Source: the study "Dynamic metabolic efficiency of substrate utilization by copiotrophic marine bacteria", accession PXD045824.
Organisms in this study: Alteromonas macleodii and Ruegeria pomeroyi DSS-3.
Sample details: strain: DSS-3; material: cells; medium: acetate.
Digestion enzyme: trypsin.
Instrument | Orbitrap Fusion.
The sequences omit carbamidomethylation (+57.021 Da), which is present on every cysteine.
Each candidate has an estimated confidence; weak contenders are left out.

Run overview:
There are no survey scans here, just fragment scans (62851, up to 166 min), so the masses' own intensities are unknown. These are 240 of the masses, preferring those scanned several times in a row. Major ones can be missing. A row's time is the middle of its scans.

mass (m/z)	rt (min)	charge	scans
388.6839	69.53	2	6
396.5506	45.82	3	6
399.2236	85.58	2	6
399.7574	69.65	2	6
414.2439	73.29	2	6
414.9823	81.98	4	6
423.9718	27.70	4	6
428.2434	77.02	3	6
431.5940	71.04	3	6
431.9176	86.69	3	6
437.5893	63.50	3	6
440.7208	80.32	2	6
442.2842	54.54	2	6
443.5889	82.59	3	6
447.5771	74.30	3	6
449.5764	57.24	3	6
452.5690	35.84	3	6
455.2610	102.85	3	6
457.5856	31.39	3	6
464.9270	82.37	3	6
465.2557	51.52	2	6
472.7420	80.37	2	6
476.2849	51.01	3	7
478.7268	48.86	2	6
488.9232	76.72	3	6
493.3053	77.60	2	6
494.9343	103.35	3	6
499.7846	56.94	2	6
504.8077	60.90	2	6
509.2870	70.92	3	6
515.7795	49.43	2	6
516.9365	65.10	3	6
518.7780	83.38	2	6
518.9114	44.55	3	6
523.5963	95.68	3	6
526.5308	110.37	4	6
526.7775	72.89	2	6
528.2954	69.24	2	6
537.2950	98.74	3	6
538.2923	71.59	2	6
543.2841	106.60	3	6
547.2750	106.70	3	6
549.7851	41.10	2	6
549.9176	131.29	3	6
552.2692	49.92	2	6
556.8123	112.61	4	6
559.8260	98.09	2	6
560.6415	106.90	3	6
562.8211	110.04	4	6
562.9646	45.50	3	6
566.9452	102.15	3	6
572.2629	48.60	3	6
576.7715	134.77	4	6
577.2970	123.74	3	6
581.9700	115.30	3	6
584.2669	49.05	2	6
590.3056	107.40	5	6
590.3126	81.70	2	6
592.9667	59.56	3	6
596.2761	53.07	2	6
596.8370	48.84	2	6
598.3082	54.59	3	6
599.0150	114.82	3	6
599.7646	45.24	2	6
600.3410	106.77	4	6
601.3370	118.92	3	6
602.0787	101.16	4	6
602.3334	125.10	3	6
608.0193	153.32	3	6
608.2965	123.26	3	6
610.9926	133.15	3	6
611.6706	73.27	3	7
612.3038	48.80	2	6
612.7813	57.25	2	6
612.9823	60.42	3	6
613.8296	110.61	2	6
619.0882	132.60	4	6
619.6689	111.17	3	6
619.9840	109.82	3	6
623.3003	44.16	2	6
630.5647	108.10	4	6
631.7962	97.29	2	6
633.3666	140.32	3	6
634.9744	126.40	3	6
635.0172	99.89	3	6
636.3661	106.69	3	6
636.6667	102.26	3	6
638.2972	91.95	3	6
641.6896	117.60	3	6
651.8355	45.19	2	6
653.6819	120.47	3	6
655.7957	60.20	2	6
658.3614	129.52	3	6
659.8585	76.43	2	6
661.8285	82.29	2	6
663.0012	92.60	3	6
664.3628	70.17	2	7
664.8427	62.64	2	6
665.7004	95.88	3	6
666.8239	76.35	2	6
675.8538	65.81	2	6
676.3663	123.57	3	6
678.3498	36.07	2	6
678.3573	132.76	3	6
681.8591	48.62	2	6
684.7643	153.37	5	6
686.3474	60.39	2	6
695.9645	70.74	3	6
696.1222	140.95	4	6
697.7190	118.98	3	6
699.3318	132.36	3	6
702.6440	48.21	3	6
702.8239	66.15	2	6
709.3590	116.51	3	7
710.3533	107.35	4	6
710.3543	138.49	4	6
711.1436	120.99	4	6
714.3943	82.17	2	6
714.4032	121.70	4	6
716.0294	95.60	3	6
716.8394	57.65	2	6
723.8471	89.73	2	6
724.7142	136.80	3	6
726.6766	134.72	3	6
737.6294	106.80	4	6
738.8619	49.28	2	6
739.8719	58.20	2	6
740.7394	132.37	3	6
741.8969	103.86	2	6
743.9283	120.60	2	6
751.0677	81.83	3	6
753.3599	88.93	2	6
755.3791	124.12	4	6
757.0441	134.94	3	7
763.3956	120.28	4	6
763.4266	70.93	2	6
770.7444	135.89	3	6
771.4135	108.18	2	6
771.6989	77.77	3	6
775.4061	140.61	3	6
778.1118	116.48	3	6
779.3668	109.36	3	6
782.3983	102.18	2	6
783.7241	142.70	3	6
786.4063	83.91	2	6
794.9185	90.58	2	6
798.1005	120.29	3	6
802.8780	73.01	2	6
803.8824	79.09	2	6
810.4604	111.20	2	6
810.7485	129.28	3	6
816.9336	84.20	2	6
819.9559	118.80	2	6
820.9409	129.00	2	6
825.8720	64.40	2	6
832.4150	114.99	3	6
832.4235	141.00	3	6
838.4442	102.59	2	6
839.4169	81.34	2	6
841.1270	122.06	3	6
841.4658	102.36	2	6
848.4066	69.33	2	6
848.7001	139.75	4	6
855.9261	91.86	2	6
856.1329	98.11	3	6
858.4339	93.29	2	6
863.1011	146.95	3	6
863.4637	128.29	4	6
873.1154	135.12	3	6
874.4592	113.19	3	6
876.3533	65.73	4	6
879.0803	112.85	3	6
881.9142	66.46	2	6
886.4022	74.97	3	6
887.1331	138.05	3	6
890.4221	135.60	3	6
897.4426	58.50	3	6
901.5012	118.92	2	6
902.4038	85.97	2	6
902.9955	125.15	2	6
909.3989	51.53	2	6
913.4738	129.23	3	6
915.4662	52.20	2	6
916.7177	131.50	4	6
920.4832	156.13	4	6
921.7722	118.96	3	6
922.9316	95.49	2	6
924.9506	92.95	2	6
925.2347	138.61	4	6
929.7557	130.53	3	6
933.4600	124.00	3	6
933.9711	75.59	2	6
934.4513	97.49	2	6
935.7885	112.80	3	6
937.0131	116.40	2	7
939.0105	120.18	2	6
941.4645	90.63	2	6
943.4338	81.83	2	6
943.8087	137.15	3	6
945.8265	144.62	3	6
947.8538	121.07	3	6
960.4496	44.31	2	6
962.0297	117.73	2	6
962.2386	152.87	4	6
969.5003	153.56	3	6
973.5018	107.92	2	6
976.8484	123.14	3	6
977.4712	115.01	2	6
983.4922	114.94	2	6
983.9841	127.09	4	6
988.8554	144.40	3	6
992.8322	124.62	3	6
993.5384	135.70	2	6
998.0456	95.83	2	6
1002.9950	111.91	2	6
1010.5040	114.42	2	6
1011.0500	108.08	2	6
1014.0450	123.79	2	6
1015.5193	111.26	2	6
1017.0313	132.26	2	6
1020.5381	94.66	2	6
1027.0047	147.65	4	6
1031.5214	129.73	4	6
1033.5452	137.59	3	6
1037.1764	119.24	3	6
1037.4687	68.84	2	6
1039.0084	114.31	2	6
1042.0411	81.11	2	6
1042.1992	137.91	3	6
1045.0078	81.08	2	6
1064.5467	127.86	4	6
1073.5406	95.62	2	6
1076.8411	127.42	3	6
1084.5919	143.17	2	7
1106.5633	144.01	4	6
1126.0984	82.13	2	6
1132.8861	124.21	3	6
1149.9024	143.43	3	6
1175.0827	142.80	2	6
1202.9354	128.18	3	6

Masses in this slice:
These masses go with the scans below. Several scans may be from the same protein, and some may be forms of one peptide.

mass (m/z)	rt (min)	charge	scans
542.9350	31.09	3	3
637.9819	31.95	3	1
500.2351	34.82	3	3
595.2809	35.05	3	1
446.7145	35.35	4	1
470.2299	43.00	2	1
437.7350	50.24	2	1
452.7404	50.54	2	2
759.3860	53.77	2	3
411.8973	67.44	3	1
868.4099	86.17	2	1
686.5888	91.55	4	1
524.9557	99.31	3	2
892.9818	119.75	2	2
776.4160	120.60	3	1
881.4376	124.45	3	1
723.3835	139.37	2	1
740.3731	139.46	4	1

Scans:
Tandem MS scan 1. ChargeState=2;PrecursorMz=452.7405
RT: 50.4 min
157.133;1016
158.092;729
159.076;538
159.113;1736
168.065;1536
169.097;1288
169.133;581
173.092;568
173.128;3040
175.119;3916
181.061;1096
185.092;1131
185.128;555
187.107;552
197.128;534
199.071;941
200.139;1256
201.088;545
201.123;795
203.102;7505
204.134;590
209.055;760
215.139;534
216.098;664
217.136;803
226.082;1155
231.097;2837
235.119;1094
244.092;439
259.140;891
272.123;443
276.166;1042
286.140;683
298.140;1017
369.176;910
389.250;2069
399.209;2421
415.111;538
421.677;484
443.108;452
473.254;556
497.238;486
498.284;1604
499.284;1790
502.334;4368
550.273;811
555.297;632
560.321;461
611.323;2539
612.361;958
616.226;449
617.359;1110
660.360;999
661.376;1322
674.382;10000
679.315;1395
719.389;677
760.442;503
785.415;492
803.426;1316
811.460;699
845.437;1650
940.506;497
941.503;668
Proposed peptide: TEGDILTR
How sure: 0.99
Other possibilities: none found
Protein: Hydroxypyruvate isomerase, putative (SPO2563, Q5LQC9)
Interpreted peaks:
157.133;1016 (?)
158.092;729 (y1-NH3)
159.076;538 (?)
159.113;1736 (?)
168.065;1536 (?)
169.097;1288 (?)
169.133;581 (?)
173.092;568 (?)
173.128;3040 (?)
175.119;3916 (y1)
181.061;1096 (?)
185.092;1131 (?)
185.128;555 (?)
187.107;552 (?)
197.128;534 (int(LT-H2O))
199.071;941 (?)
200.139;1256 (?)
201.088;545 (?)
201.123;795 (?)
203.102;7505 (a2)
204.134;590 (?)
209.055;760 (?)
215.139;534 (int(LT))
216.098;664 (?)
217.136;803 (?)
226.082;1155 (?)
231.097;2837 (b2)
235.119;1094 (?)
244.092;439 (?)
259.140;891 (y2-NH3)
272.123;443 (?)
276.166;1042 (y2)
286.140;683 (int(GDI))
298.140;1017 (?)
369.176;910 (?)
389.250;2069 (y3)
399.209;2421 (?)
415.111;538 (?)
421.677;484 (?)
443.108;452 (?)
473.254;556 (?)
497.238;486 (?)
498.284;1604 (?)
499.284;1790 (?)
502.334;4368 (y4)
550.273;811 (?)
555.297;632 (?)
560.321;461 (?)
611.323;2539 (?)
612.361;958 (?)
616.226;449 (?)
617.359;1110 (y5)
660.360;999 (?)
661.376;1322 (?)
674.382;10000 (y6)
679.315;1395 (?)
719.389;677 (?)
760.442;503 (?)
785.415;492 (y7-H2O)
803.426;1316 (y7)
811.460;699 (?)
845.437;1650 (?)
940.506;497 (?)
941.503;668 (?)

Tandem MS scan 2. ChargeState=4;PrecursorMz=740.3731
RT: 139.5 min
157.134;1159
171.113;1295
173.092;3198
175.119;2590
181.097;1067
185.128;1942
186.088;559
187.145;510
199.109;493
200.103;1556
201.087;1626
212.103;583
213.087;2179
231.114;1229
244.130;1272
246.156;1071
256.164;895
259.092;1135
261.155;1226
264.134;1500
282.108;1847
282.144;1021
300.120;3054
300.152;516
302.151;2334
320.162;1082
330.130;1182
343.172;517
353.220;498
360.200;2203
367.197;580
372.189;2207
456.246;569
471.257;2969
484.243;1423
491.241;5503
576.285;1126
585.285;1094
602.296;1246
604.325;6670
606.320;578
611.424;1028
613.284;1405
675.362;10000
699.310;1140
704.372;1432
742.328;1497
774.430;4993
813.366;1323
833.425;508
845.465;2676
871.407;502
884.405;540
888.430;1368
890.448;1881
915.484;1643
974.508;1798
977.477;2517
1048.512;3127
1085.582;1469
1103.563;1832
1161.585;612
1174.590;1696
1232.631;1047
Proposed peptide: no reliable match
Several fragments fit a peptide of similar m/z: TAAQVMTANPTTIAPDSLAEEAVAIMNAR/4 at m/z 740.12, with 173.092 is b2; 175.119 is y1; 244.130 is b3; 246.156 is y2; 360.200 is y3; 372.189 is b4; 471.257 is b5; 491.241 is y4; 602.296 is b6; 604.325 is y5; 675.362 is y6; 774.430 is y7; 845.465 is y8; 888.430 is b9; 974.508 is y9; 1174.590 is y11

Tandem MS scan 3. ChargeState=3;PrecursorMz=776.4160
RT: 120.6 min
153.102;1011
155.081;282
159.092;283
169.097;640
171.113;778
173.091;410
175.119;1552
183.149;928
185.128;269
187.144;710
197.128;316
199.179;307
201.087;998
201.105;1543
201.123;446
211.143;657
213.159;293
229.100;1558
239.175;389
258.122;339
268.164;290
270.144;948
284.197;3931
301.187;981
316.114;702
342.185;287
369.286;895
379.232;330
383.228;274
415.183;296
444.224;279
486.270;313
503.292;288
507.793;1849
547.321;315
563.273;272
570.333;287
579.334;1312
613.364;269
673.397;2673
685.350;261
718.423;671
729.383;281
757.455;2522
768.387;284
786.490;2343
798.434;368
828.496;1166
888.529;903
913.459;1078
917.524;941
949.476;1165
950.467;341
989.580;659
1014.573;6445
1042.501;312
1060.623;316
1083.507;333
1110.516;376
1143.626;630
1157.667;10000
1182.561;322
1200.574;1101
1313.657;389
Proposed peptide: AEDVKAALDETGLPMLGLNTIR
How sure: 0.99
Other possibilities: none found
Protein: Hydroxypyruvate isomerase, putative (SPO2563, Q5LQC9)
Interpreted peaks:
153.102;1011 (?)
155.081;282 (?)
159.092;283 (?)
169.097;640 (?)
171.113;778 (?)
173.091;410 (a2)
175.119;1552 (y1)
183.149;928 (?)
185.128;269 (?)
187.144;710 (?)
197.128;316 (?)
199.179;307 (?)
201.087;998 (b2)
201.105;1543 (?)
201.123;446 (?)
211.143;657 (?)
213.159;293 (?)
229.100;1558 (?)
239.175;389 (?)
258.122;339 (?)
268.164;290 (int(GLP))
270.144;948 (?)
284.197;3931 (int(LGL))
301.187;981 (?)
316.114;702 (b3)
342.185;287 (int(LPM))
369.286;895 (?)
379.232;330 (?)
383.228;274 (?)
415.183;296 (b4)
444.224;279 (?)
486.270;313 (y4-NH3)
503.292;288 (y4)
507.793;1849 (y9 2+)
547.321;315 (?)
563.273;272 (b11-H2O 2+)
570.333;287 (?)
579.334;1312 (?)
613.364;269 (?)
673.397;2673 (y6)
685.350;261 (b7)
718.423;671 (?)
729.383;281 (?)
757.455;2522 (?)
768.387;284 (?)
786.490;2343 (y7)
798.434;368 (b8)
828.496;1166 (?)
888.529;903 (?)
913.459;1078 (b9)
917.524;941 (y8)
949.476;1165 (?)
950.467;341 (?)
989.580;659 (?)
1014.573;6445 (y9)
1042.501;312 (b10)
1060.623;316 (?)
1083.507;333 (?)
1110.516;376 (?)
1143.626;630 (?)
1157.667;10000 (?)
1182.561;322 (b12-H2O)
1200.574;1101 (b12)
1313.657;389 (b13)

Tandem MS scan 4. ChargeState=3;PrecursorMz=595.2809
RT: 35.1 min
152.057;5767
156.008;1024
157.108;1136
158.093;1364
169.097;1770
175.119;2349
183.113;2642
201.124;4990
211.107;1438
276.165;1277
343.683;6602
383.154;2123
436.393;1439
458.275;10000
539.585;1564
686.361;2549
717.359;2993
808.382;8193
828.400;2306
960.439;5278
Proposed peptide: APPPEQHEPDPERER
How sure: 0.60
Other possibilities: none found
Protein: Uncharacterized protein (SPO2499, Q5LQJ1), if the peptide is right
Interpreted peaks:
152.057;5767 (?)
156.008;1024 (?)
157.108;1136 (y1-H2O)
158.093;1364 (y1-NH3)
169.097;1770 (b2)
175.119;2349 (y1)
183.113;2642 (?)
201.124;4990 (?)
211.107;1438 (?)
276.165;1277 (?)
343.683;6602 (y5 2+)
383.154;2123 (?)
436.393;1439 (?)
458.275;10000 (?)
539.585;1564 (?)
686.361;2549 (y5)
717.359;2993 (?)
808.382;8193 (y13 2+)
828.400;2306 (?)
960.439;5278 (?)

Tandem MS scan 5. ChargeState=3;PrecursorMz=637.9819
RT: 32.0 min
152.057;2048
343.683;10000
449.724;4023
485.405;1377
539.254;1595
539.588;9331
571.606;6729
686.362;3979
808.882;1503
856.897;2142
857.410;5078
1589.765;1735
Proposed peptide: KAPPPEQHEPDPERER
How sure: 0.60
Other possibilities: none found
Protein: Uncharacterized protein (SPO2499, Q5LQJ1), if the peptide is right
Interpreted peaks:
152.057;2048 (?)
343.683;10000 (y5 2+)
449.724;4023 (y7 2+)
485.405;1377 (?)
539.254;1595 (y13 3+)
539.588;9331 (?)
571.606;6729 (y14 3+)
686.362;3979 (y5)
808.882;1503 (?)
856.897;2142 (y14 2+)
857.410;5078 (?)
1589.765;1735 (?)

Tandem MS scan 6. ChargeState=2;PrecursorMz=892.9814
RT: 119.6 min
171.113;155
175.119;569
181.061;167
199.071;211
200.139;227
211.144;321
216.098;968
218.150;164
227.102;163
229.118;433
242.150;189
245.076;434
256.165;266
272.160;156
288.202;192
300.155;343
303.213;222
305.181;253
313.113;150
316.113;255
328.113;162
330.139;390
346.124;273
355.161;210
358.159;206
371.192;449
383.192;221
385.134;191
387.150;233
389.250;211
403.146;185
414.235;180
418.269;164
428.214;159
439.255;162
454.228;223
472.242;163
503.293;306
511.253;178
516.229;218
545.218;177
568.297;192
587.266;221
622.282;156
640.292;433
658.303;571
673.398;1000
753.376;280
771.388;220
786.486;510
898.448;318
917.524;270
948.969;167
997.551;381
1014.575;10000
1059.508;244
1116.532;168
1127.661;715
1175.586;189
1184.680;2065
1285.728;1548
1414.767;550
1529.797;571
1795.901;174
Against scan 3, this peptide measures about 542.28 Da lighter. Recurring here: scan 3's y1, y4, y6, y7, y8 and y9. Shifted by that mass: that scan's b9 to 371.192 (b4 here), b12 to 658.303 (b7 here), b13 to 771.388 (b8 here).
Proposed peptide: AALDETGLPMLGLNTIR
How sure: 0.99
Other possibilities: none found
Protein: Hydroxypyruvate isomerase, putative (SPO2563, Q5LQC9)
Interpreted peaks:
171.113;155 (int(GL))
175.119;569 (y1)
181.061;167 (?)
199.071;211 (?)
200.139;227 (?)
211.144;321 (int(LP))
216.098;968 (int(NT))
218.150;164 (?)
227.102;163 (?)
229.118;433 (int(LD))
242.150;189 (?)
245.076;434 (int(DE))
256.165;266 (b3)
272.160;156 (int(TGL))
288.202;192 (y2)
300.155;343 (int(ALD))
303.213;222 (?)
305.181;253 (?)
313.113;150 (?)
316.113;255 (?)
328.113;162 (int(DET-H2O))
330.139;390 (?)
346.124;273 (int(DET))
355.161;210 (?)
358.159;206 (int(LDE))
371.192;449 (b4)
383.192;221 (?)
385.134;191 (?)
387.150;233 (?)
389.250;211 (y3)
403.146;185 (int(DETG))
414.235;180 (?)
418.269;164 (?)
428.214;159 (?)
439.255;162 (?)
454.228;223 (?)
472.242;163 (?)
503.293;306 (y4)
511.253;178 (?)
516.229;218 (?)
545.218;177 (?)
568.297;192 (?)
587.266;221 (?)
622.282;156 (?)
640.292;433 (b7-H2O)
658.303;571 (b7)
673.398;1000 (y6)
753.376;280 (b8-H2O)
771.388;220 (b8)
786.486;510 (y7)
898.448;318 (?)
917.524;270 (y8)
948.969;167 (?)
997.551;381 (y9-NH3)
1014.575;10000 (y9)
1059.508;244 (?)
1116.532;168 (?)
1127.661;715 (y10)
1175.586;189 (?)
1184.680;2065 (y11)
1285.728;1548 (y12)
1414.767;550 (y13)
1529.797;571 (y14)
1795.901;174 (?)

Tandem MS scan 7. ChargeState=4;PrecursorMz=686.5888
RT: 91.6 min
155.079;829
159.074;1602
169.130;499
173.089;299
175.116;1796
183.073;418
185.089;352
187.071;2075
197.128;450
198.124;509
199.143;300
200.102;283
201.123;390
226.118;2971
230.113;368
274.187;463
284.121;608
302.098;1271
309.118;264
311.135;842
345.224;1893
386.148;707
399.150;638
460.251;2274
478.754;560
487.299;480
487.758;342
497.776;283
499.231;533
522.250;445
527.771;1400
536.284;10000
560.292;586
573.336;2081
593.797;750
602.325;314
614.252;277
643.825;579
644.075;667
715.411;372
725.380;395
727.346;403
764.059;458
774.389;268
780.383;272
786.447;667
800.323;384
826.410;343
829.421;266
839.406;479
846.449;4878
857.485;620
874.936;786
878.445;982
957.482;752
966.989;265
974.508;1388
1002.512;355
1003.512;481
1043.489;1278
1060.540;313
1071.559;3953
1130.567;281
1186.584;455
Proposed peptide: GNPGEN[Deamidated]GLAALPGREDEAHAAIDQAIR
How sure: 0.55
Other possibilities: GN[Deamidated]PGENGLAALPGREDEAHAAIDQAIR (confidence 0.25)
Same sequence; the site is what is uncertain.
Protein: Hydroxypyruvate isomerase, putative (SPO2563, Q5LQC9), if the peptide is right
Interpreted peaks (best match):
155.079;829 (?)
159.074;1602 (?)
169.130;499 (?)
173.089;299 (?)
175.116;1796 (y1)
183.073;418 (?)
185.089;352 (?)
187.071;2075 (?)
197.128;450 (?)
198.124;509 (?)
199.143;300 (?)
200.102;283 (?)
201.123;390 (?)
226.118;2971 (?)
230.113;368 (?)
274.187;463 (?)
284.121;608 (?)
302.098;1271 (?)
309.118;264 (b4-NH3)
311.135;842 (?)
345.224;1893 (?)
386.148;707 (?)
399.150;638 (?)
460.251;2274 (?)
478.754;560 (?)
487.299;480 (y4)
487.758;342 (?)
497.776;283 (y9 2+)
499.231;533 (?)
522.250;445 (?)
527.771;1400 (?)
536.284;10000 (?)
560.292;586 (?)
573.336;2081 (?)
593.797;750 (?)
602.325;314 (y5)
614.252;277 (?)
643.825;579 (y25 4+)
644.075;667 (y25 4+ M+1)
715.411;372 (y6)
725.380;395 (y21 3+)
727.346;403 (?)
764.059;458 (?)
774.389;268 (?)
780.383;272 (?)
786.447;667 (y7)
800.323;384 (?)
826.410;343 (y15 2+)
829.421;266 (?)
839.406;479 (?)
846.449;4878 (?)
857.485;620 (y8)
874.936;786 (y16 2+)
878.445;982 (?)
957.482;752 (?)
966.989;265 (y18 2+)
974.508;1388 (?)
1002.512;355 (y19 2+)
1003.512;481 (?)
1043.489;1278 (?)
1060.540;313 (?)
1071.559;3953 (?)
1130.567;281 (?)
1186.584;455 (?)

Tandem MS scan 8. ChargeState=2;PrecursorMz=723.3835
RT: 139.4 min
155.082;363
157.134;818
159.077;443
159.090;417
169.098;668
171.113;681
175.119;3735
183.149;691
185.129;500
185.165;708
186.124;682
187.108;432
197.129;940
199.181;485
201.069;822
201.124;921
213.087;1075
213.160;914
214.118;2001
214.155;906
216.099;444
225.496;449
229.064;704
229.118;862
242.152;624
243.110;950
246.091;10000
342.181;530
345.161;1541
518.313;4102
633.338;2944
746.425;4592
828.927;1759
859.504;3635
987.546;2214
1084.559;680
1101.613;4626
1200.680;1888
Proposed peptide: MNVNQLIDMVIR
How sure: 0.95
Other possibilities: none found
Protein: Uncharacterized protein (SPO2499, Q5LQJ1)
Interpreted peaks:
155.082;363 (?)
157.134;818 (?)
159.077;443 (?)
159.090;417 (?)
169.098;668 (?)
171.113;681 (?)
175.119;3735 (y1)
183.149;691 (?)
185.129;500 (?)
185.165;708 (int(VI-CO))
186.124;682 (int(NV-CO))
187.108;432 (?)
197.129;940 (?)
199.181;485 (?)
201.069;822 (?)
201.124;921 (int(ID-CO))
213.087;1075 (?)
213.160;914 (int(VI))
214.118;2001 (int(NV))
214.155;906 (int(QL-CO))
216.099;444 (?)
225.496;449 (?)
229.064;704 (b2-NH3)
229.118;862 (int(ID))
242.152;624 (int(QL))
243.110;950 (int(NQ))
246.091;10000 (b2)
342.181;530 (int(VNQ))
345.161;1541 (b3)
518.313;4102 (y4)
633.338;2944 (y5)
746.425;4592 (y6)
828.927;1759 (?)
859.504;3635 (y7)
987.546;2214 (?)
1084.559;680 (?)
1101.613;4626 (y9)
1200.680;1888 (y10)

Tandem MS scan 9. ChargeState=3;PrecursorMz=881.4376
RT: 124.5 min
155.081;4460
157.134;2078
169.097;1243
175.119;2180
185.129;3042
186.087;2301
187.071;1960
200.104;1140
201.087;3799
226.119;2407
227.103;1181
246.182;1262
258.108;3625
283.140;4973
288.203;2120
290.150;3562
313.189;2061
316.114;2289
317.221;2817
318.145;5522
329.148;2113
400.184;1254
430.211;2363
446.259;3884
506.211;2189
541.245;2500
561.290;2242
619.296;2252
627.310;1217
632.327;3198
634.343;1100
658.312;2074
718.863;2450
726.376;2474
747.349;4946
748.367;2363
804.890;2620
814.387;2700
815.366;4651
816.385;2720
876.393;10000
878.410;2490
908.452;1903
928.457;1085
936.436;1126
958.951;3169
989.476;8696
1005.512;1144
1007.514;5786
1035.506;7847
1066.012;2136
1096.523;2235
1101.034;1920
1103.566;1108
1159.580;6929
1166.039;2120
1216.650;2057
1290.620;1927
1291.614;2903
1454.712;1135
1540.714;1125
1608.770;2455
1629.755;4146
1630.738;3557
Proposed peptide: unassigned

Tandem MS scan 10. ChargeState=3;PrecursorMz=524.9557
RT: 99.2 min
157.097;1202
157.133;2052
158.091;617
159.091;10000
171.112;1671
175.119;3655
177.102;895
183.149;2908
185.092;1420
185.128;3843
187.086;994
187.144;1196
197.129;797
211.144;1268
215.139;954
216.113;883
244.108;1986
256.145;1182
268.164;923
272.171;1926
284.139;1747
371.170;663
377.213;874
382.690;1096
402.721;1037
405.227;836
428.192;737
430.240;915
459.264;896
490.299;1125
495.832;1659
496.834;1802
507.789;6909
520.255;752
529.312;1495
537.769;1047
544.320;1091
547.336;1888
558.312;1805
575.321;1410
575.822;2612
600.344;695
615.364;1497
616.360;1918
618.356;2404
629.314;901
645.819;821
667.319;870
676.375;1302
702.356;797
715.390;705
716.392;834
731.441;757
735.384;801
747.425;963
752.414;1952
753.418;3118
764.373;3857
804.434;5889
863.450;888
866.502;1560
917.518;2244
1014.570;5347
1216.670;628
Proposed peptide: LGWTTPLGAEFKPR
How sure: 0.99
Other possibilities: none found
Protein: Hydroxypyruvate isomerase, putative (SPO2563, Q5LQC9)
Interpreted peaks:
157.097;1202 (?)
157.133;2052 (?)
158.091;617 (y1-NH3)
159.091;10000 (W immonium)
171.112;1671 (b2)
175.119;3655 (y1)
177.102;895 (?)
183.149;2908 (int(PL-CO))
185.092;1420 (?)
185.128;3843 (?)
187.086;994 (?)
187.144;1196 (?)
197.129;797 (?)
211.144;1268 (int(PL))
215.139;954 (?)
216.113;883 (int(GW-CO))
244.108;1986 (int(GW))
256.145;1182 (?)
268.164;923 (int(PLG))
272.171;1926 (y2)
284.139;1747 (?)
371.170;663 (?)
377.213;874 (?)
382.690;1096 (?)
402.721;1037 (y7 2+)
405.227;836 (?)
428.192;737 (?)
430.240;915 (?)
459.264;896 (y8 2+)
490.299;1125 (?)
495.832;1659 (?)
496.834;1802 (?)
507.789;6909 (y9 2+)
520.255;752 (?)
529.312;1495 (?)
537.769;1047 (?)
544.320;1091 (?)
547.336;1888 (y4)
558.312;1805 (y10 2+)
575.321;1410 (?)
575.822;2612 (?)
600.344;695 (?)
615.364;1497 (?)
616.360;1918 (?)
618.356;2404 (?)
629.314;901 (?)
645.819;821 (?)
667.319;870 (?)
676.375;1302 (y5)
702.356;797 (?)
715.390;705 (?)
716.392;834 (?)
731.441;757 (?)
735.384;801 (?)
747.425;963 (?)
752.414;1952 (?)
753.418;3118 (?)
764.373;3857 (?)
804.434;5889 (y7)
863.450;888 (?)
866.502;1560 (?)
917.518;2244 (y8)
1014.570;5347 (y9)
1216.670;628 (y11)

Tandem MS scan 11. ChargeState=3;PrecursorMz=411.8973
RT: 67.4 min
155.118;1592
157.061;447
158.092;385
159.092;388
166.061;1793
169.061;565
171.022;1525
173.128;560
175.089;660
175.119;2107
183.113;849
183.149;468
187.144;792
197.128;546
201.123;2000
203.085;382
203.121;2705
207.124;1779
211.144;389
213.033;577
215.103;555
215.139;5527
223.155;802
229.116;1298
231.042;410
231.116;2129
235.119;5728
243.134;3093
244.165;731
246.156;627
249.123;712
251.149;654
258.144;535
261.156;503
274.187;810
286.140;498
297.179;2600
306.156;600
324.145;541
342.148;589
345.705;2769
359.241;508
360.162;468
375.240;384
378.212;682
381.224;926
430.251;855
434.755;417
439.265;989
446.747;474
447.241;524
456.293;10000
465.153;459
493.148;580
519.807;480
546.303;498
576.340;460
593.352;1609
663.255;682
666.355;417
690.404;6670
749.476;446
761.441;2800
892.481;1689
Proposed peptide: LEVMAPHPLAR
How sure: 0.99
Other possibilities: none found
Protein: Acyl-CoA dehydrogenase family protein (SPOA0403, Q5LKH8)
Interpreted peaks:
155.118;1592 (?)
157.061;447 (?)
158.092;385 (y1-NH3)
159.092;388 (?)
166.061;1793 (?)
169.061;565 (?)
171.022;1525 (?)
173.128;560 (?)
175.089;660 (int(MA-CO))
175.119;2107 (y1)
183.113;849 (?)
183.149;468 (int(PL-CO))
187.144;792 (?)
197.128;546 (?)
201.123;2000 (int(EV-CO))
203.085;382 (int(MA))
203.121;2705 (int(VM-CO))
207.124;1779 (int(PH-CO))
211.144;389 (int(PL))
213.033;577 (?)
215.103;555 (?)
215.139;5527 (a2)
223.155;802 (?)
229.116;1298 (int(EV))
231.042;410 (?)
231.116;2129 (int(VM))
235.119;5728 (int(PH))
243.134;3093 (b2)
244.165;731 (?)
246.156;627 (y2)
249.123;712 (?)
251.149;654 (?)
258.144;535 (?)
261.156;503 (?)
274.187;810 (?)
286.140;498 (?)
297.179;2600 (y5 2+)
306.156;600 (int(APH))
324.145;541 (?)
342.148;589 (?)
345.705;2769 (y6 2+)
359.241;508 (y3)
360.162;468 (?)
375.240;384 (?)
378.212;682 (?)
381.224;926 (y7 2+)
430.251;855 (?)
434.755;417 (?)
439.265;989 (y4-NH3)
446.747;474 (y8 2+)
447.241;524 (?)
456.293;10000 (y4)
465.153;459 (?)
493.148;580 (?)
519.807;480 (?)
546.303;498 (?)
576.340;460 (?)
593.352;1609 (y5)
663.255;682 (?)
666.355;417 (?)
690.404;6670 (y6)
749.476;446 (?)
761.441;2800 (y7)
892.481;1689 (y8)

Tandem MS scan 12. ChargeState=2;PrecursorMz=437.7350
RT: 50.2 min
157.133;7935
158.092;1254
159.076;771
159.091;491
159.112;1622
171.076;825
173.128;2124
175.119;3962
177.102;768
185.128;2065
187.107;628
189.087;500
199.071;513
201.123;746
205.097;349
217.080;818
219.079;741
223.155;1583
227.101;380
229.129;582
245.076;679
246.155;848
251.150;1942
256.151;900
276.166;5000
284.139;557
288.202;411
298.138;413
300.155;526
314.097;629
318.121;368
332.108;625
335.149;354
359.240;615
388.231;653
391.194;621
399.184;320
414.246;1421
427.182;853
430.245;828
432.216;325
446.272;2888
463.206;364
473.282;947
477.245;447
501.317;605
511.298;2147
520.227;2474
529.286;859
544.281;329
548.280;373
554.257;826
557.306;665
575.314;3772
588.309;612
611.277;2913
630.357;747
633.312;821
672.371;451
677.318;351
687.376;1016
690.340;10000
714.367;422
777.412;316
Proposed peptide: ALDESLAR
How sure: 0.99
Other possibilities: none found
Protein: Acyl-CoA dehydrogenase family protein (SPOA0403, Q5LKH8)
Interpreted peaks:
157.133;7935 (a2)
158.092;1254 (y1-NH3)
159.076;771 (?)
159.091;491 (?)
159.112;1622 (?)
171.076;825 (?)
173.128;2124 (int(SL-CO))
175.119;3962 (y1)
177.102;768 (?)
185.128;2065 (b2)
187.107;628 (?)
189.087;500 (int(ES-CO))
199.071;513 (int(ES-H2O))
201.123;746 (int(SL))
205.097;349 (?)
217.080;818 (int(ES))
219.079;741 (?)
223.155;1583 (?)
227.101;380 (?)
229.129;582 (y2-NH3)
245.076;679 (int(DE))
246.155;848 (y2)
251.150;1942 (?)
256.151;900 (?)
276.166;5000 (?)
284.139;557 (?)
288.202;411 (?)
298.138;413 (?)
300.155;526 (b3)
314.097;629 (int(DES-H2O))
318.121;368 (?)
332.108;625 (int(DES))
335.149;354 (?)
359.240;615 (y3)
388.231;653 (?)
391.194;621 (?)
399.184;320 (?)
414.246;1421 (?)
427.182;853 (?)
430.245;828 (?)
432.216;325 (?)
446.272;2888 (y4)
463.206;364 (?)
473.282;947 (?)
477.245;447 (?)
501.317;605 (?)
511.298;2147 (?)
520.227;2474 (?)
529.286;859 (?)
544.281;329 (?)
548.280;373 (?)
554.257;826 (?)
557.306;665 (y5-H2O)
575.314;3772 (y5)
588.309;612 (?)
611.277;2913 (?)
630.357;747 (?)
633.312;821 (?)
672.371;451 (?)
677.318;351 (?)
687.376;1016 (?)
690.340;10000 (y6)
714.367;422 (?)
777.412;316 (?)

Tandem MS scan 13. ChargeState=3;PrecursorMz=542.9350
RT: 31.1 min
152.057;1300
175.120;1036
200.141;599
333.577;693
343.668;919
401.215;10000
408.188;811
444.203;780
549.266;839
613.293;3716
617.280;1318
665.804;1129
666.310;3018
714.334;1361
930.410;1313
Proposed peptide: KAPPPEQHEPDPER
How sure: 0.90
Other possibilities: none found
Protein: Uncharacterized protein (SPO2499, Q5LQJ1)
Interpreted peaks:
152.057;1300 (?)
175.120;1036 (y1)
200.141;599 (b2)
333.577;693 (?)
343.668;919 (?)
401.215;10000 (y3)
408.188;811 (?)
444.203;780 (y11 3+)
549.266;839 (int(PPPEQ))
613.293;3716 (y5)
617.280;1318 (y10 2+)
665.804;1129 (y11 2+)
666.310;3018 (?)
714.334;1361 (y12 2+)
930.410;1313 (?)

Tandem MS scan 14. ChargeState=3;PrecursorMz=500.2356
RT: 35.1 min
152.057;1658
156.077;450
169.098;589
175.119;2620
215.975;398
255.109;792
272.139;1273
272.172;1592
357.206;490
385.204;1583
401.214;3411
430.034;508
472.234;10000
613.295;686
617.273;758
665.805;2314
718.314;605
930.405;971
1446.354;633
Relative to scan 13, this peptide measures about 128.10 Da lighter. Recurring here: scan 13's y1, y3, y5, y10 2+ and y11 2+.
Proposed peptide: APPPEQHEPDPER
How sure: 0.90
Other possibilities: none found
Protein: Uncharacterized protein (SPO2499, Q5LQJ1)
Interpreted peaks:
152.057;1658 (?)
156.077;450 (?)
169.098;589 (b2)
175.119;2620 (y1)
215.975;398 (?)
255.109;792 (?)
272.139;1273 (?)
272.172;1592 (?)
357.206;490 (?)
385.204;1583 (?)
401.214;3411 (y3)
430.034;508 (?)
472.234;10000 (?)
613.295;686 (y5)
617.273;758 (y10 2+)
665.805;2314 (y11 2+)
718.314;605 (int(PPEQHE))
930.405;971 (?)
1446.354;633 (?)

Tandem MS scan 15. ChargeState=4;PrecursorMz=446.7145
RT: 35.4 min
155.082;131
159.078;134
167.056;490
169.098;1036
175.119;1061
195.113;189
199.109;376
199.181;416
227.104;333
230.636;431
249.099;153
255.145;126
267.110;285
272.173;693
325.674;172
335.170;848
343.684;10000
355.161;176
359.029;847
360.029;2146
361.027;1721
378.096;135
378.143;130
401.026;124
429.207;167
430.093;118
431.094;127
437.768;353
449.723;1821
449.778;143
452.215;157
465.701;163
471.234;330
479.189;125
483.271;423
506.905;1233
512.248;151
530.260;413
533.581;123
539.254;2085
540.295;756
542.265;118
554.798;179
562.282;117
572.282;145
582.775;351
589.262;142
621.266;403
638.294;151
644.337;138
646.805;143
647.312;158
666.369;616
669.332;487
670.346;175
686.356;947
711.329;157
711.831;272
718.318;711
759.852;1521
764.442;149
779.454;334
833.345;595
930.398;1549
Against scan 14, this peptide measures about 285.14 Da heavier. Recurring here: scan 14's b2 and y1. Moved by the same mass, divided by the ion's charge: that scan's y3 to 686.356 (y5 here), y10 2+ to 759.852 (y12 2+ here).
Proposed peptide: APPPEQHEPDPERER
How sure: 0.99
Other possibilities: none found
Protein: Uncharacterized protein (SPO2499, Q5LQJ1)
Interpreted peaks:
155.082;131 (?)
159.078;134 (?)
167.056;490 (?)
169.098;1036 (b2)
175.119;1061 (y1)
195.113;189 (int(PP))
199.109;376 (int(PE-CO))
199.181;416 (?)
227.104;333 (int(PE))
230.636;431 (y3 2+)
249.099;153 (int(HE-H2O))
255.145;126 (?)
267.110;285 (int(HE))
272.173;693 (?)
325.674;172 (?)
335.170;848 (y5-NH3 2+)
343.684;10000 (y5 2+)
355.161;176 (int(PEQ))
359.029;847 (?)
360.029;2146 (?)
361.027;1721 (?)
378.096;135 (?)
378.143;130 (?)
401.026;124 (?)
429.207;167 (?)
430.093;118 (?)
431.094;127 (?)
437.768;353 (?)
449.723;1821 (y7 2+)
449.778;143 (?)
452.215;157 (int(PPEQ))
465.701;163 (?)
471.234;330 (?)
479.189;125 (int(HEPD))
483.271;423 (?)
506.905;1233 (y12 3+)
512.248;151 (int(PERE))
530.260;413 (?)
533.581;123 (?)
539.254;2085 (y13 3+)
540.295;756 (?)
542.265;118 (?)
554.798;179 (?)
562.282;117 (?)
572.282;145 (y4-NH3)
582.775;351 (y9 2+)
589.262;142 (?)
621.266;403 (int(PEQHE))
638.294;151 (y10-NH3 2+)
644.337;138 (?)
646.805;143 (y10 2+)
647.312;158 (y10 2+ M+1)
666.369;616 (?)
669.332;487 (y5-NH3)
670.346;175 (?)
686.356;947 (y5)
711.329;157 (y11 2+)
711.831;272 (?)
718.318;711 (int(PPEQHE))
759.852;1521 (y12 2+)
764.442;149 (?)
779.454;334 (?)
833.345;595 (?)
930.398;1549 (?)

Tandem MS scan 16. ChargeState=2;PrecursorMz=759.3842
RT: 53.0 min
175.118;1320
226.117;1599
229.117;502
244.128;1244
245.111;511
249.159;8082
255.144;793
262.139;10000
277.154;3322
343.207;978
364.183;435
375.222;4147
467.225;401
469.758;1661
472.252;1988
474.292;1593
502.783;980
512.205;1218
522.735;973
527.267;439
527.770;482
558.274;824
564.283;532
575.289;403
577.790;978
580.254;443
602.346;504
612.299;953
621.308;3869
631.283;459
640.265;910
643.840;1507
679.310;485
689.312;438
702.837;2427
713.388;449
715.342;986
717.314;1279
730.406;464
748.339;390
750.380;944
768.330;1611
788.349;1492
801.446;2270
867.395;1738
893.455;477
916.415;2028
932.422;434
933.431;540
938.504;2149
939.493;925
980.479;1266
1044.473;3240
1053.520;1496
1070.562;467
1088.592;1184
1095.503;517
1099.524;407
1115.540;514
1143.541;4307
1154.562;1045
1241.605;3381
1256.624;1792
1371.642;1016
Proposed peptide: LYSTDHAQQVIDK
How sure: 0.99
Other possibilities: none found
Protein: Acyl-CoA dehydrogenase family protein (SPOA0403, Q5LKH8)
Interpreted peaks:
175.118;1320 (?)
226.117;1599 (?)
229.117;502 (int(ID))
244.128;1244 (y2-H2O)
245.111;511 (y2-NH3)
249.159;8082 (a2)
255.144;793 (?)
262.139;10000 (y2)
277.154;3322 (b2)
343.207;978 (?)
364.183;435 (b3)
375.222;4147 (y3)
467.225;401 (?)
469.758;1661 (y8 2+)
472.252;1988 (?)
474.292;1593 (y4)
502.783;980 (?)
512.205;1218 (?)
522.735;973 (b9 2+)
527.267;439 (y9 2+)
527.770;482 (y9 2+ M+1)
558.274;824 (?)
564.283;532 (?)
575.289;403 (?)
577.790;978 (y10 2+)
580.254;443 (b5)
602.346;504 (y5)
612.299;953 (y11-H2O 2+)
621.308;3869 (y11 2+)
631.283;459 (?)
640.265;910 (?)
643.840;1507 (?)
679.310;485 (?)
689.312;438 (?)
702.837;2427 (y12 2+)
713.388;449 (y6-NH3)
715.342;986 (?)
717.314;1279 (b6)
730.406;464 (y6)
748.339;390 (?)
750.380;944 (parent-H2O 2+)
768.330;1611 (?)
788.349;1492 (b7)
801.446;2270 (y7)
867.395;1738 (?)
893.455;477 (?)
916.415;2028 (b8)
932.422;434 (?)
933.431;540 (?)
938.504;2149 (y8)
939.493;925 (?)
980.479;1266 (?)
1044.473;3240 (b9)
1053.520;1496 (y9)
1070.562;467 (?)
1088.592;1184 (?)
1095.503;517 (?)
1099.524;407 (?)
1115.540;514 (a10)
1143.541;4307 (b10)
1154.562;1045 (y10)
1241.605;3381 (y11)
1256.624;1792 (b11)
1371.642;1016 (b12)

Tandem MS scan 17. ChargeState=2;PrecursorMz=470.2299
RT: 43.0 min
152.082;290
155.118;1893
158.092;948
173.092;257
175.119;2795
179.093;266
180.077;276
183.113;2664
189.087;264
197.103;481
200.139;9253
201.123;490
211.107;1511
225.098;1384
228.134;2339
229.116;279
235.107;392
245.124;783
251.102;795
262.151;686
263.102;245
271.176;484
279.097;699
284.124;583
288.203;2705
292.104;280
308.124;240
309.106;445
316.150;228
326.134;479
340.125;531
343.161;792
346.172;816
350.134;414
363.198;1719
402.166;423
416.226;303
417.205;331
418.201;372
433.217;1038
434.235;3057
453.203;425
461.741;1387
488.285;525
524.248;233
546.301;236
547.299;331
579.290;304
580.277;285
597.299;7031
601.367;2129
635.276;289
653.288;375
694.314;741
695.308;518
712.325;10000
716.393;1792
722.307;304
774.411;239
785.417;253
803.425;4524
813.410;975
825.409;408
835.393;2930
Proposed peptide: NLDYATSR
How sure: 0.99
Other possibilities: none found
Protein: Hydroxypyruvate isomerase, putative (SPO2563, Q5LQC9)
Interpreted peaks:
152.082;290 (?)
155.118;1893 (?)
158.092;948 (y1-NH3)
173.092;257 (int(AT))
175.119;2795 (y1)
179.093;266 (?)
180.077;276 (?)
183.113;2664 (?)
189.087;264 (int(TS))
197.103;481 (?)
200.139;9253 (a2)
201.123;490 (int(LD-CO))
211.107;1511 (b2-NH3)
225.098;1384 (?)
228.134;2339 (b2)
229.116;279 (int(LD))
235.107;392 (int(YA))
245.124;783 (y2-NH3)
251.102;795 (int(DY-CO))
262.151;686 (y2)
263.102;245 (?)
271.176;484 (?)
279.097;699 (int(DY))
284.124;583 (?)
288.203;2705 (?)
292.104;280 (?)
308.124;240 (?)
309.106;445 (?)
316.150;228 (?)
326.134;479 (b3-NH3)
340.125;531 (?)
343.161;792 (b3)
346.172;816 (y3-NH3)
350.134;414 (int(DYA))
363.198;1719 (y3)
402.166;423 (?)
416.226;303 (y4-H2O)
417.205;331 (y4-NH3)
418.201;372 (?)
433.217;1038 (?)
434.235;3057 (y4)
453.203;425 (?)
461.741;1387 (?)
488.285;525 (?)
524.248;233 (?)
546.301;236 (?)
547.299;331 (?)
579.290;304 (y5-H2O)
580.277;285 (y5-NH3)
597.299;7031 (y5)
601.367;2129 (?)
635.276;289 (?)
653.288;375 (?)
694.314;741 (y6-H2O)
695.308;518 (?)
712.325;10000 (y6)
716.393;1792 (?)
722.307;304 (?)
774.411;239 (?)
785.417;253 (?)
803.425;4524 (?)
813.410;975 (?)
825.409;408 (y7)
835.393;2930 (?)
Apparently also in the isolation window: HSDIAELR/2 at m/z 470.75, with 225.098 is b2; 288.203 is y2; 340.125 is b3; 488.285 is y4; 524.248 is b5; 601.367 is y5; 653.288 is b6; 716.393 is y6; 803.425 is y7

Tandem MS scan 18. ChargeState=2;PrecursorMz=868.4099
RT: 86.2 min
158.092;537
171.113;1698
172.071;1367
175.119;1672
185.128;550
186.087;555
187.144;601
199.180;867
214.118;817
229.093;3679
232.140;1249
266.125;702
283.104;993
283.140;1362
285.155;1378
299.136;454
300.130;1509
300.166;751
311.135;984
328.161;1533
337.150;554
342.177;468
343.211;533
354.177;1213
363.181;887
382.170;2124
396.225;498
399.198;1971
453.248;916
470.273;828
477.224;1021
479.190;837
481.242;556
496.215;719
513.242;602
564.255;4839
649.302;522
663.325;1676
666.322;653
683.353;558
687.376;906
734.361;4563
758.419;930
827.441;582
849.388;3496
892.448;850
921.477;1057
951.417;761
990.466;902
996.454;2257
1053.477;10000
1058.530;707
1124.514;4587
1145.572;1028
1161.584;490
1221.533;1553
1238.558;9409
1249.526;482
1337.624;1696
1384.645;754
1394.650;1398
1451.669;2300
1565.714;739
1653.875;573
Proposed peptide: AVNGGVNAGFDAVSNMGR
How sure: 0.99
Other possibilities: none found
Protein: Uncharacterized protein (SPO2499, Q5LQJ1)
Interpreted peaks:
158.092;537 (y1-NH3)
171.113;1698 (b2)
172.071;1367 (int(NG))
175.119;1672 (y1)
185.128;550 (?)
186.087;555 (int(NA))
187.144;601 (?)
199.180;867 (?)
214.118;817 (int(VN))
229.093;3679 (int(NGG))
232.140;1249 (y2)
266.125;702 (?)
283.104;993 (?)
283.140;1362 (?)
285.155;1378 (b3)
299.136;454 (?)
300.130;1509 (?)
300.166;751 (?)
311.135;984 (?)
328.161;1533 (int(VNGG))
337.150;554 (?)
342.177;468 (b4)
343.211;533 (?)
354.177;1213 (?)
363.181;887 (y3)
382.170;2124 (b5-NH3)
396.225;498 (?)
399.198;1971 (b5)
453.248;916 (?)
470.273;828 (?)
477.224;1021 (y4)
479.190;837 (?)
481.242;556 (b6-NH3)
496.215;719 (?)
513.242;602 (?)
564.255;4839 (y5)
649.302;522 (?)
663.325;1676 (y6)
666.322;653 (b8-NH3)
683.353;558 (b8)
687.376;906 (?)
734.361;4563 (y7)
758.419;930 (?)
827.441;582 (?)
849.388;3496 (y8)
892.448;850 (?)
921.477;1057 (?)
951.417;761 (?)
990.466;902 (?)
996.454;2257 (y9)
1053.477;10000 (y10)
1058.530;707 (?)
1124.514;4587 (y11)
1145.572;1028 (?)
1161.584;490 (?)
1221.533;1553 (y12-NH3)
1238.558;9409 (y12)
1249.526;482 (?)
1337.624;1696 (y13)
1384.645;754 (?)
1394.650;1398 (y14)
1451.669;2300 (y15)
1565.714;739 (y16)
1653.875;573 (?)

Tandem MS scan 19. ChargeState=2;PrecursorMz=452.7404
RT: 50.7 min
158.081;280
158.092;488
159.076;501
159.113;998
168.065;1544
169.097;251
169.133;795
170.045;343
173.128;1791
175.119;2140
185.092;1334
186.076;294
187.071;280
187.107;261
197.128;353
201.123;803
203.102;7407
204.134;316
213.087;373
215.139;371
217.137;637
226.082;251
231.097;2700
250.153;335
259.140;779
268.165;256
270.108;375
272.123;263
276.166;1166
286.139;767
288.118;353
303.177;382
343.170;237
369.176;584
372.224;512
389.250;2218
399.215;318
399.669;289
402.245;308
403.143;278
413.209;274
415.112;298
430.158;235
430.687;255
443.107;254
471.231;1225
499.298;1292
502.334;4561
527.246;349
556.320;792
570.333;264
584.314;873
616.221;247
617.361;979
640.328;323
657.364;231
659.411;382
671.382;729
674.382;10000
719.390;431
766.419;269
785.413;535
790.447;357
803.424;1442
The same precursor as scan 1 and at about the same time. Recurring here: scan 1's b2, y1, y2, y3, y4, y5, y6 and y7.
Proposed peptide: TEGDILTR
How sure: 0.99
Other possibilities: none found
Protein: Hydroxypyruvate isomerase, putative (SPO2563, Q5LQC9)
Interpreted peaks:
158.081;280 (?)
158.092;488 (y1-NH3)
159.076;501 (int(EG-CO))
159.113;998 (?)
168.065;1544 (?)
169.097;251 (?)
169.133;795 (?)
170.045;343 (?)
173.128;1791 (?)
175.119;2140 (y1)
185.092;1334 (?)
186.076;294 (?)
187.071;280 (int(EG))
187.107;261 (?)
197.128;353 (int(LT-H2O))
201.123;803 (?)
203.102;7407 (a2)
204.134;316 (?)
213.087;373 (b2-H2O)
215.139;371 (int(LT))
217.137;637 (?)
226.082;251 (?)
231.097;2700 (b2)
250.153;335 (?)
259.140;779 (y2-NH3)
268.165;256 (?)
270.108;375 (b3-H2O)
272.123;263 (?)
276.166;1166 (y2)
286.139;767 (int(GDI))
288.118;353 (b3)
303.177;382 (?)
343.170;237 (?)
369.176;584 (?)
372.224;512 (y3-NH3)
389.250;2218 (y3)
399.215;318 (?)
399.669;289 (?)
402.245;308 (?)
403.143;278 (b4)
413.209;274 (?)
415.112;298 (?)
430.158;235 (?)
430.687;255 (?)
443.107;254 (?)
471.231;1225 (?)
499.298;1292 (?)
502.334;4561 (y4)
527.246;349 (?)
556.320;792 (?)
570.333;264 (?)
584.314;873 (?)
616.221;247 (?)
617.361;979 (y5)
640.328;323 (?)
657.364;231 (?)
659.411;382 (?)
671.382;729 (?)
674.382;10000 (y6)
719.390;431 (?)
766.419;269 (?)
785.413;535 (y7-H2O)
790.447;357 (?)
803.424;1442 (y7)

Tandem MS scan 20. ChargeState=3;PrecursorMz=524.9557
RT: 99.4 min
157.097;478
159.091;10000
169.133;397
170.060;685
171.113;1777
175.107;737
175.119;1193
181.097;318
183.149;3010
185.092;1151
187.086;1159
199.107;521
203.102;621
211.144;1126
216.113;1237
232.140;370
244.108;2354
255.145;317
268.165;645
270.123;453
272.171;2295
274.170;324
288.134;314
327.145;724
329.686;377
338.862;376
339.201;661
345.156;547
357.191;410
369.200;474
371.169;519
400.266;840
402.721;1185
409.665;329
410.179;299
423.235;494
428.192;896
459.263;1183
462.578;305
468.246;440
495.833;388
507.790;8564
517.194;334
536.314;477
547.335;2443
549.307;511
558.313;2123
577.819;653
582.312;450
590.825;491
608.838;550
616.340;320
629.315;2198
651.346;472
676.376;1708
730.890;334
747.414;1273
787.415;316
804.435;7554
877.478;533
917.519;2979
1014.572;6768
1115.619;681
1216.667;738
Same precursor as scan 10 and at about the same time. The peaks in common include that scan's y7, y7 2+, y8, y8 2+, y9, y9 2+, y10 2+ and y11.
Proposed peptide: LGWTTPLGAEFKPR
How sure: 0.99
Other possibilities: none found
Protein: Hydroxypyruvate isomerase, putative (SPO2563, Q5LQC9)
Interpreted peaks:
157.097;478 (?)
159.091;10000 (W immonium)
169.133;397 (?)
170.060;685 (?)
171.113;1777 (b2)
175.107;737 (int(TT-CO))
175.119;1193 (y1)
181.097;318 (int(TP-H2O))
183.149;3010 (int(PL-CO))
185.092;1151 (int(TT-H2O))
187.086;1159 (?)
199.107;521 (int(TP))
203.102;621 (int(TT))
211.144;1126 (int(PL))
216.113;1237 (int(GW-CO))
232.140;370 (?)
244.108;2354 (int(GW))
255.145;317 (y2-NH3)
268.165;645 (int(PLG))
270.123;453 (int(WT-H2O))
272.171;2295 (y2)
274.170;324 (y4 2+)
288.134;314 (int(WT))
327.145;724 (int(GWT-H2O))
329.686;377 (y5-H2O 2+)
338.862;376 (?)
339.201;661 (int(PLGA))
345.156;547 (int(GWT))
357.191;410 (b3)
369.200;474 (?)
371.169;519 (?)
400.266;840 (y3)
402.721;1185 (y7 2+)
409.665;329 (?)
410.179;299 (?)
423.235;494 (?)
428.192;896 (?)
459.263;1183 (y8 2+)
462.578;305 (?)
468.246;440 (int(PLGAE))
495.833;388 (?)
507.790;8564 (y9 2+)
517.194;334 (?)
536.314;477 (?)
547.335;2443 (y4)
549.307;511 (y10-H2O 2+)
558.313;2123 (y10 2+)
577.819;653 (?)
582.312;450 (?)
590.825;491 (?)
608.838;550 (y11 2+)
616.340;320 (?)
629.315;2198 (?)
651.346;472 (b12 2+)
676.376;1708 (y5)
730.890;334 (?)
747.414;1273 (y6)
787.415;316 (y7-NH3)
804.435;7554 (y7)
877.478;533 (?)
917.519;2979 (y8)
1014.572;6768 (y9)
1115.619;681 (y10)
1216.667;738 (y11)

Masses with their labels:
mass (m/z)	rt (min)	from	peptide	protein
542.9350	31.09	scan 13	KAPPPEQHEPDPER	Uncharacterized protein (Q5LQJ1)
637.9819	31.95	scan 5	KAPPPEQHEPDPERER (uncertain)	Uncharacterized protein (Q5LQJ1), if the peptide is right
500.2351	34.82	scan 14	APPPEQHEPDPER	Uncharacterized protein (Q5LQJ1)
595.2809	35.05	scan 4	APPPEQHEPDPERER (uncertain)	Uncharacterized protein (Q5LQJ1), if the peptide is right
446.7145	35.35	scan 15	APPPEQHEPDPERER	Uncharacterized protein (Q5LQJ1)
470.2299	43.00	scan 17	NLDYATSR	Hydroxypyruvate isomerase, putative (Q5LQC9)
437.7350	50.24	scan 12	ALDESLAR	Acyl-CoA dehydrogenase family protein (Q5LKH8)
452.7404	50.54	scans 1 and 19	TEGDILTR	Hydroxypyruvate isomerase, putative (Q5LQC9)
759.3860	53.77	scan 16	LYSTDHAQQVIDK	Acyl-CoA dehydrogenase family protein (Q5LKH8)
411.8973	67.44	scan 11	LEVMAPHPLAR	Acyl-CoA dehydrogenase family protein (Q5LKH8)
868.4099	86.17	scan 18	AVNGGVNAGFDAVSNMGR	Uncharacterized protein (Q5LQJ1)
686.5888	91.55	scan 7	GNPGEN[Deamidated]GLAALPGREDEAHAAIDQAIR (uncertain)	Hydroxypyruvate isomerase, putative (Q5LQC9), if the peptide is right
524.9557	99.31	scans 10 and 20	LGWTTPLGAEFKPR	Hydroxypyruvate isomerase, putative (Q5LQC9)
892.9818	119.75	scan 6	AALDETGLPMLGLNTIR	Hydroxypyruvate isomerase, putative (Q5LQC9)
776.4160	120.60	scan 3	AEDVKAALDETGLPMLGLNTIR	Hydroxypyruvate isomerase, putative (Q5LQC9)
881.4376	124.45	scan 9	not assigned	-
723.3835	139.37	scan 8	MNVNQLIDMVIR	Uncharacterized protein (Q5LQJ1)
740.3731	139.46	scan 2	not assigned	-

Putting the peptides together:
- Scans 1, 3, 6, 10, 17, 19 and 20: 5 peptides of Hydroxypyruvate isomerase, putative (SPO2563, Q5LQC9). These scans cover residues 42-63, 119-126, 176-183 and 222-235 of its 251 residues. Scan 7 may belong here too.
- Scans 8, 13, 14, 15 and 18: 5 peptides of Uncharacterized protein (SPO2499, Q5LQJ1). These scans cover residues 1-12, 18-35 and 39-54 of its 71 residues. Scans 4 and 5 may belong here too.
- Scans 11, 12 and 16: 3 peptides of Acyl-CoA dehydrogenase family protein (SPOA0403, Q5LKH8). These scans cover residues 199-209, 255-262 and 320-332 of its 380 residues.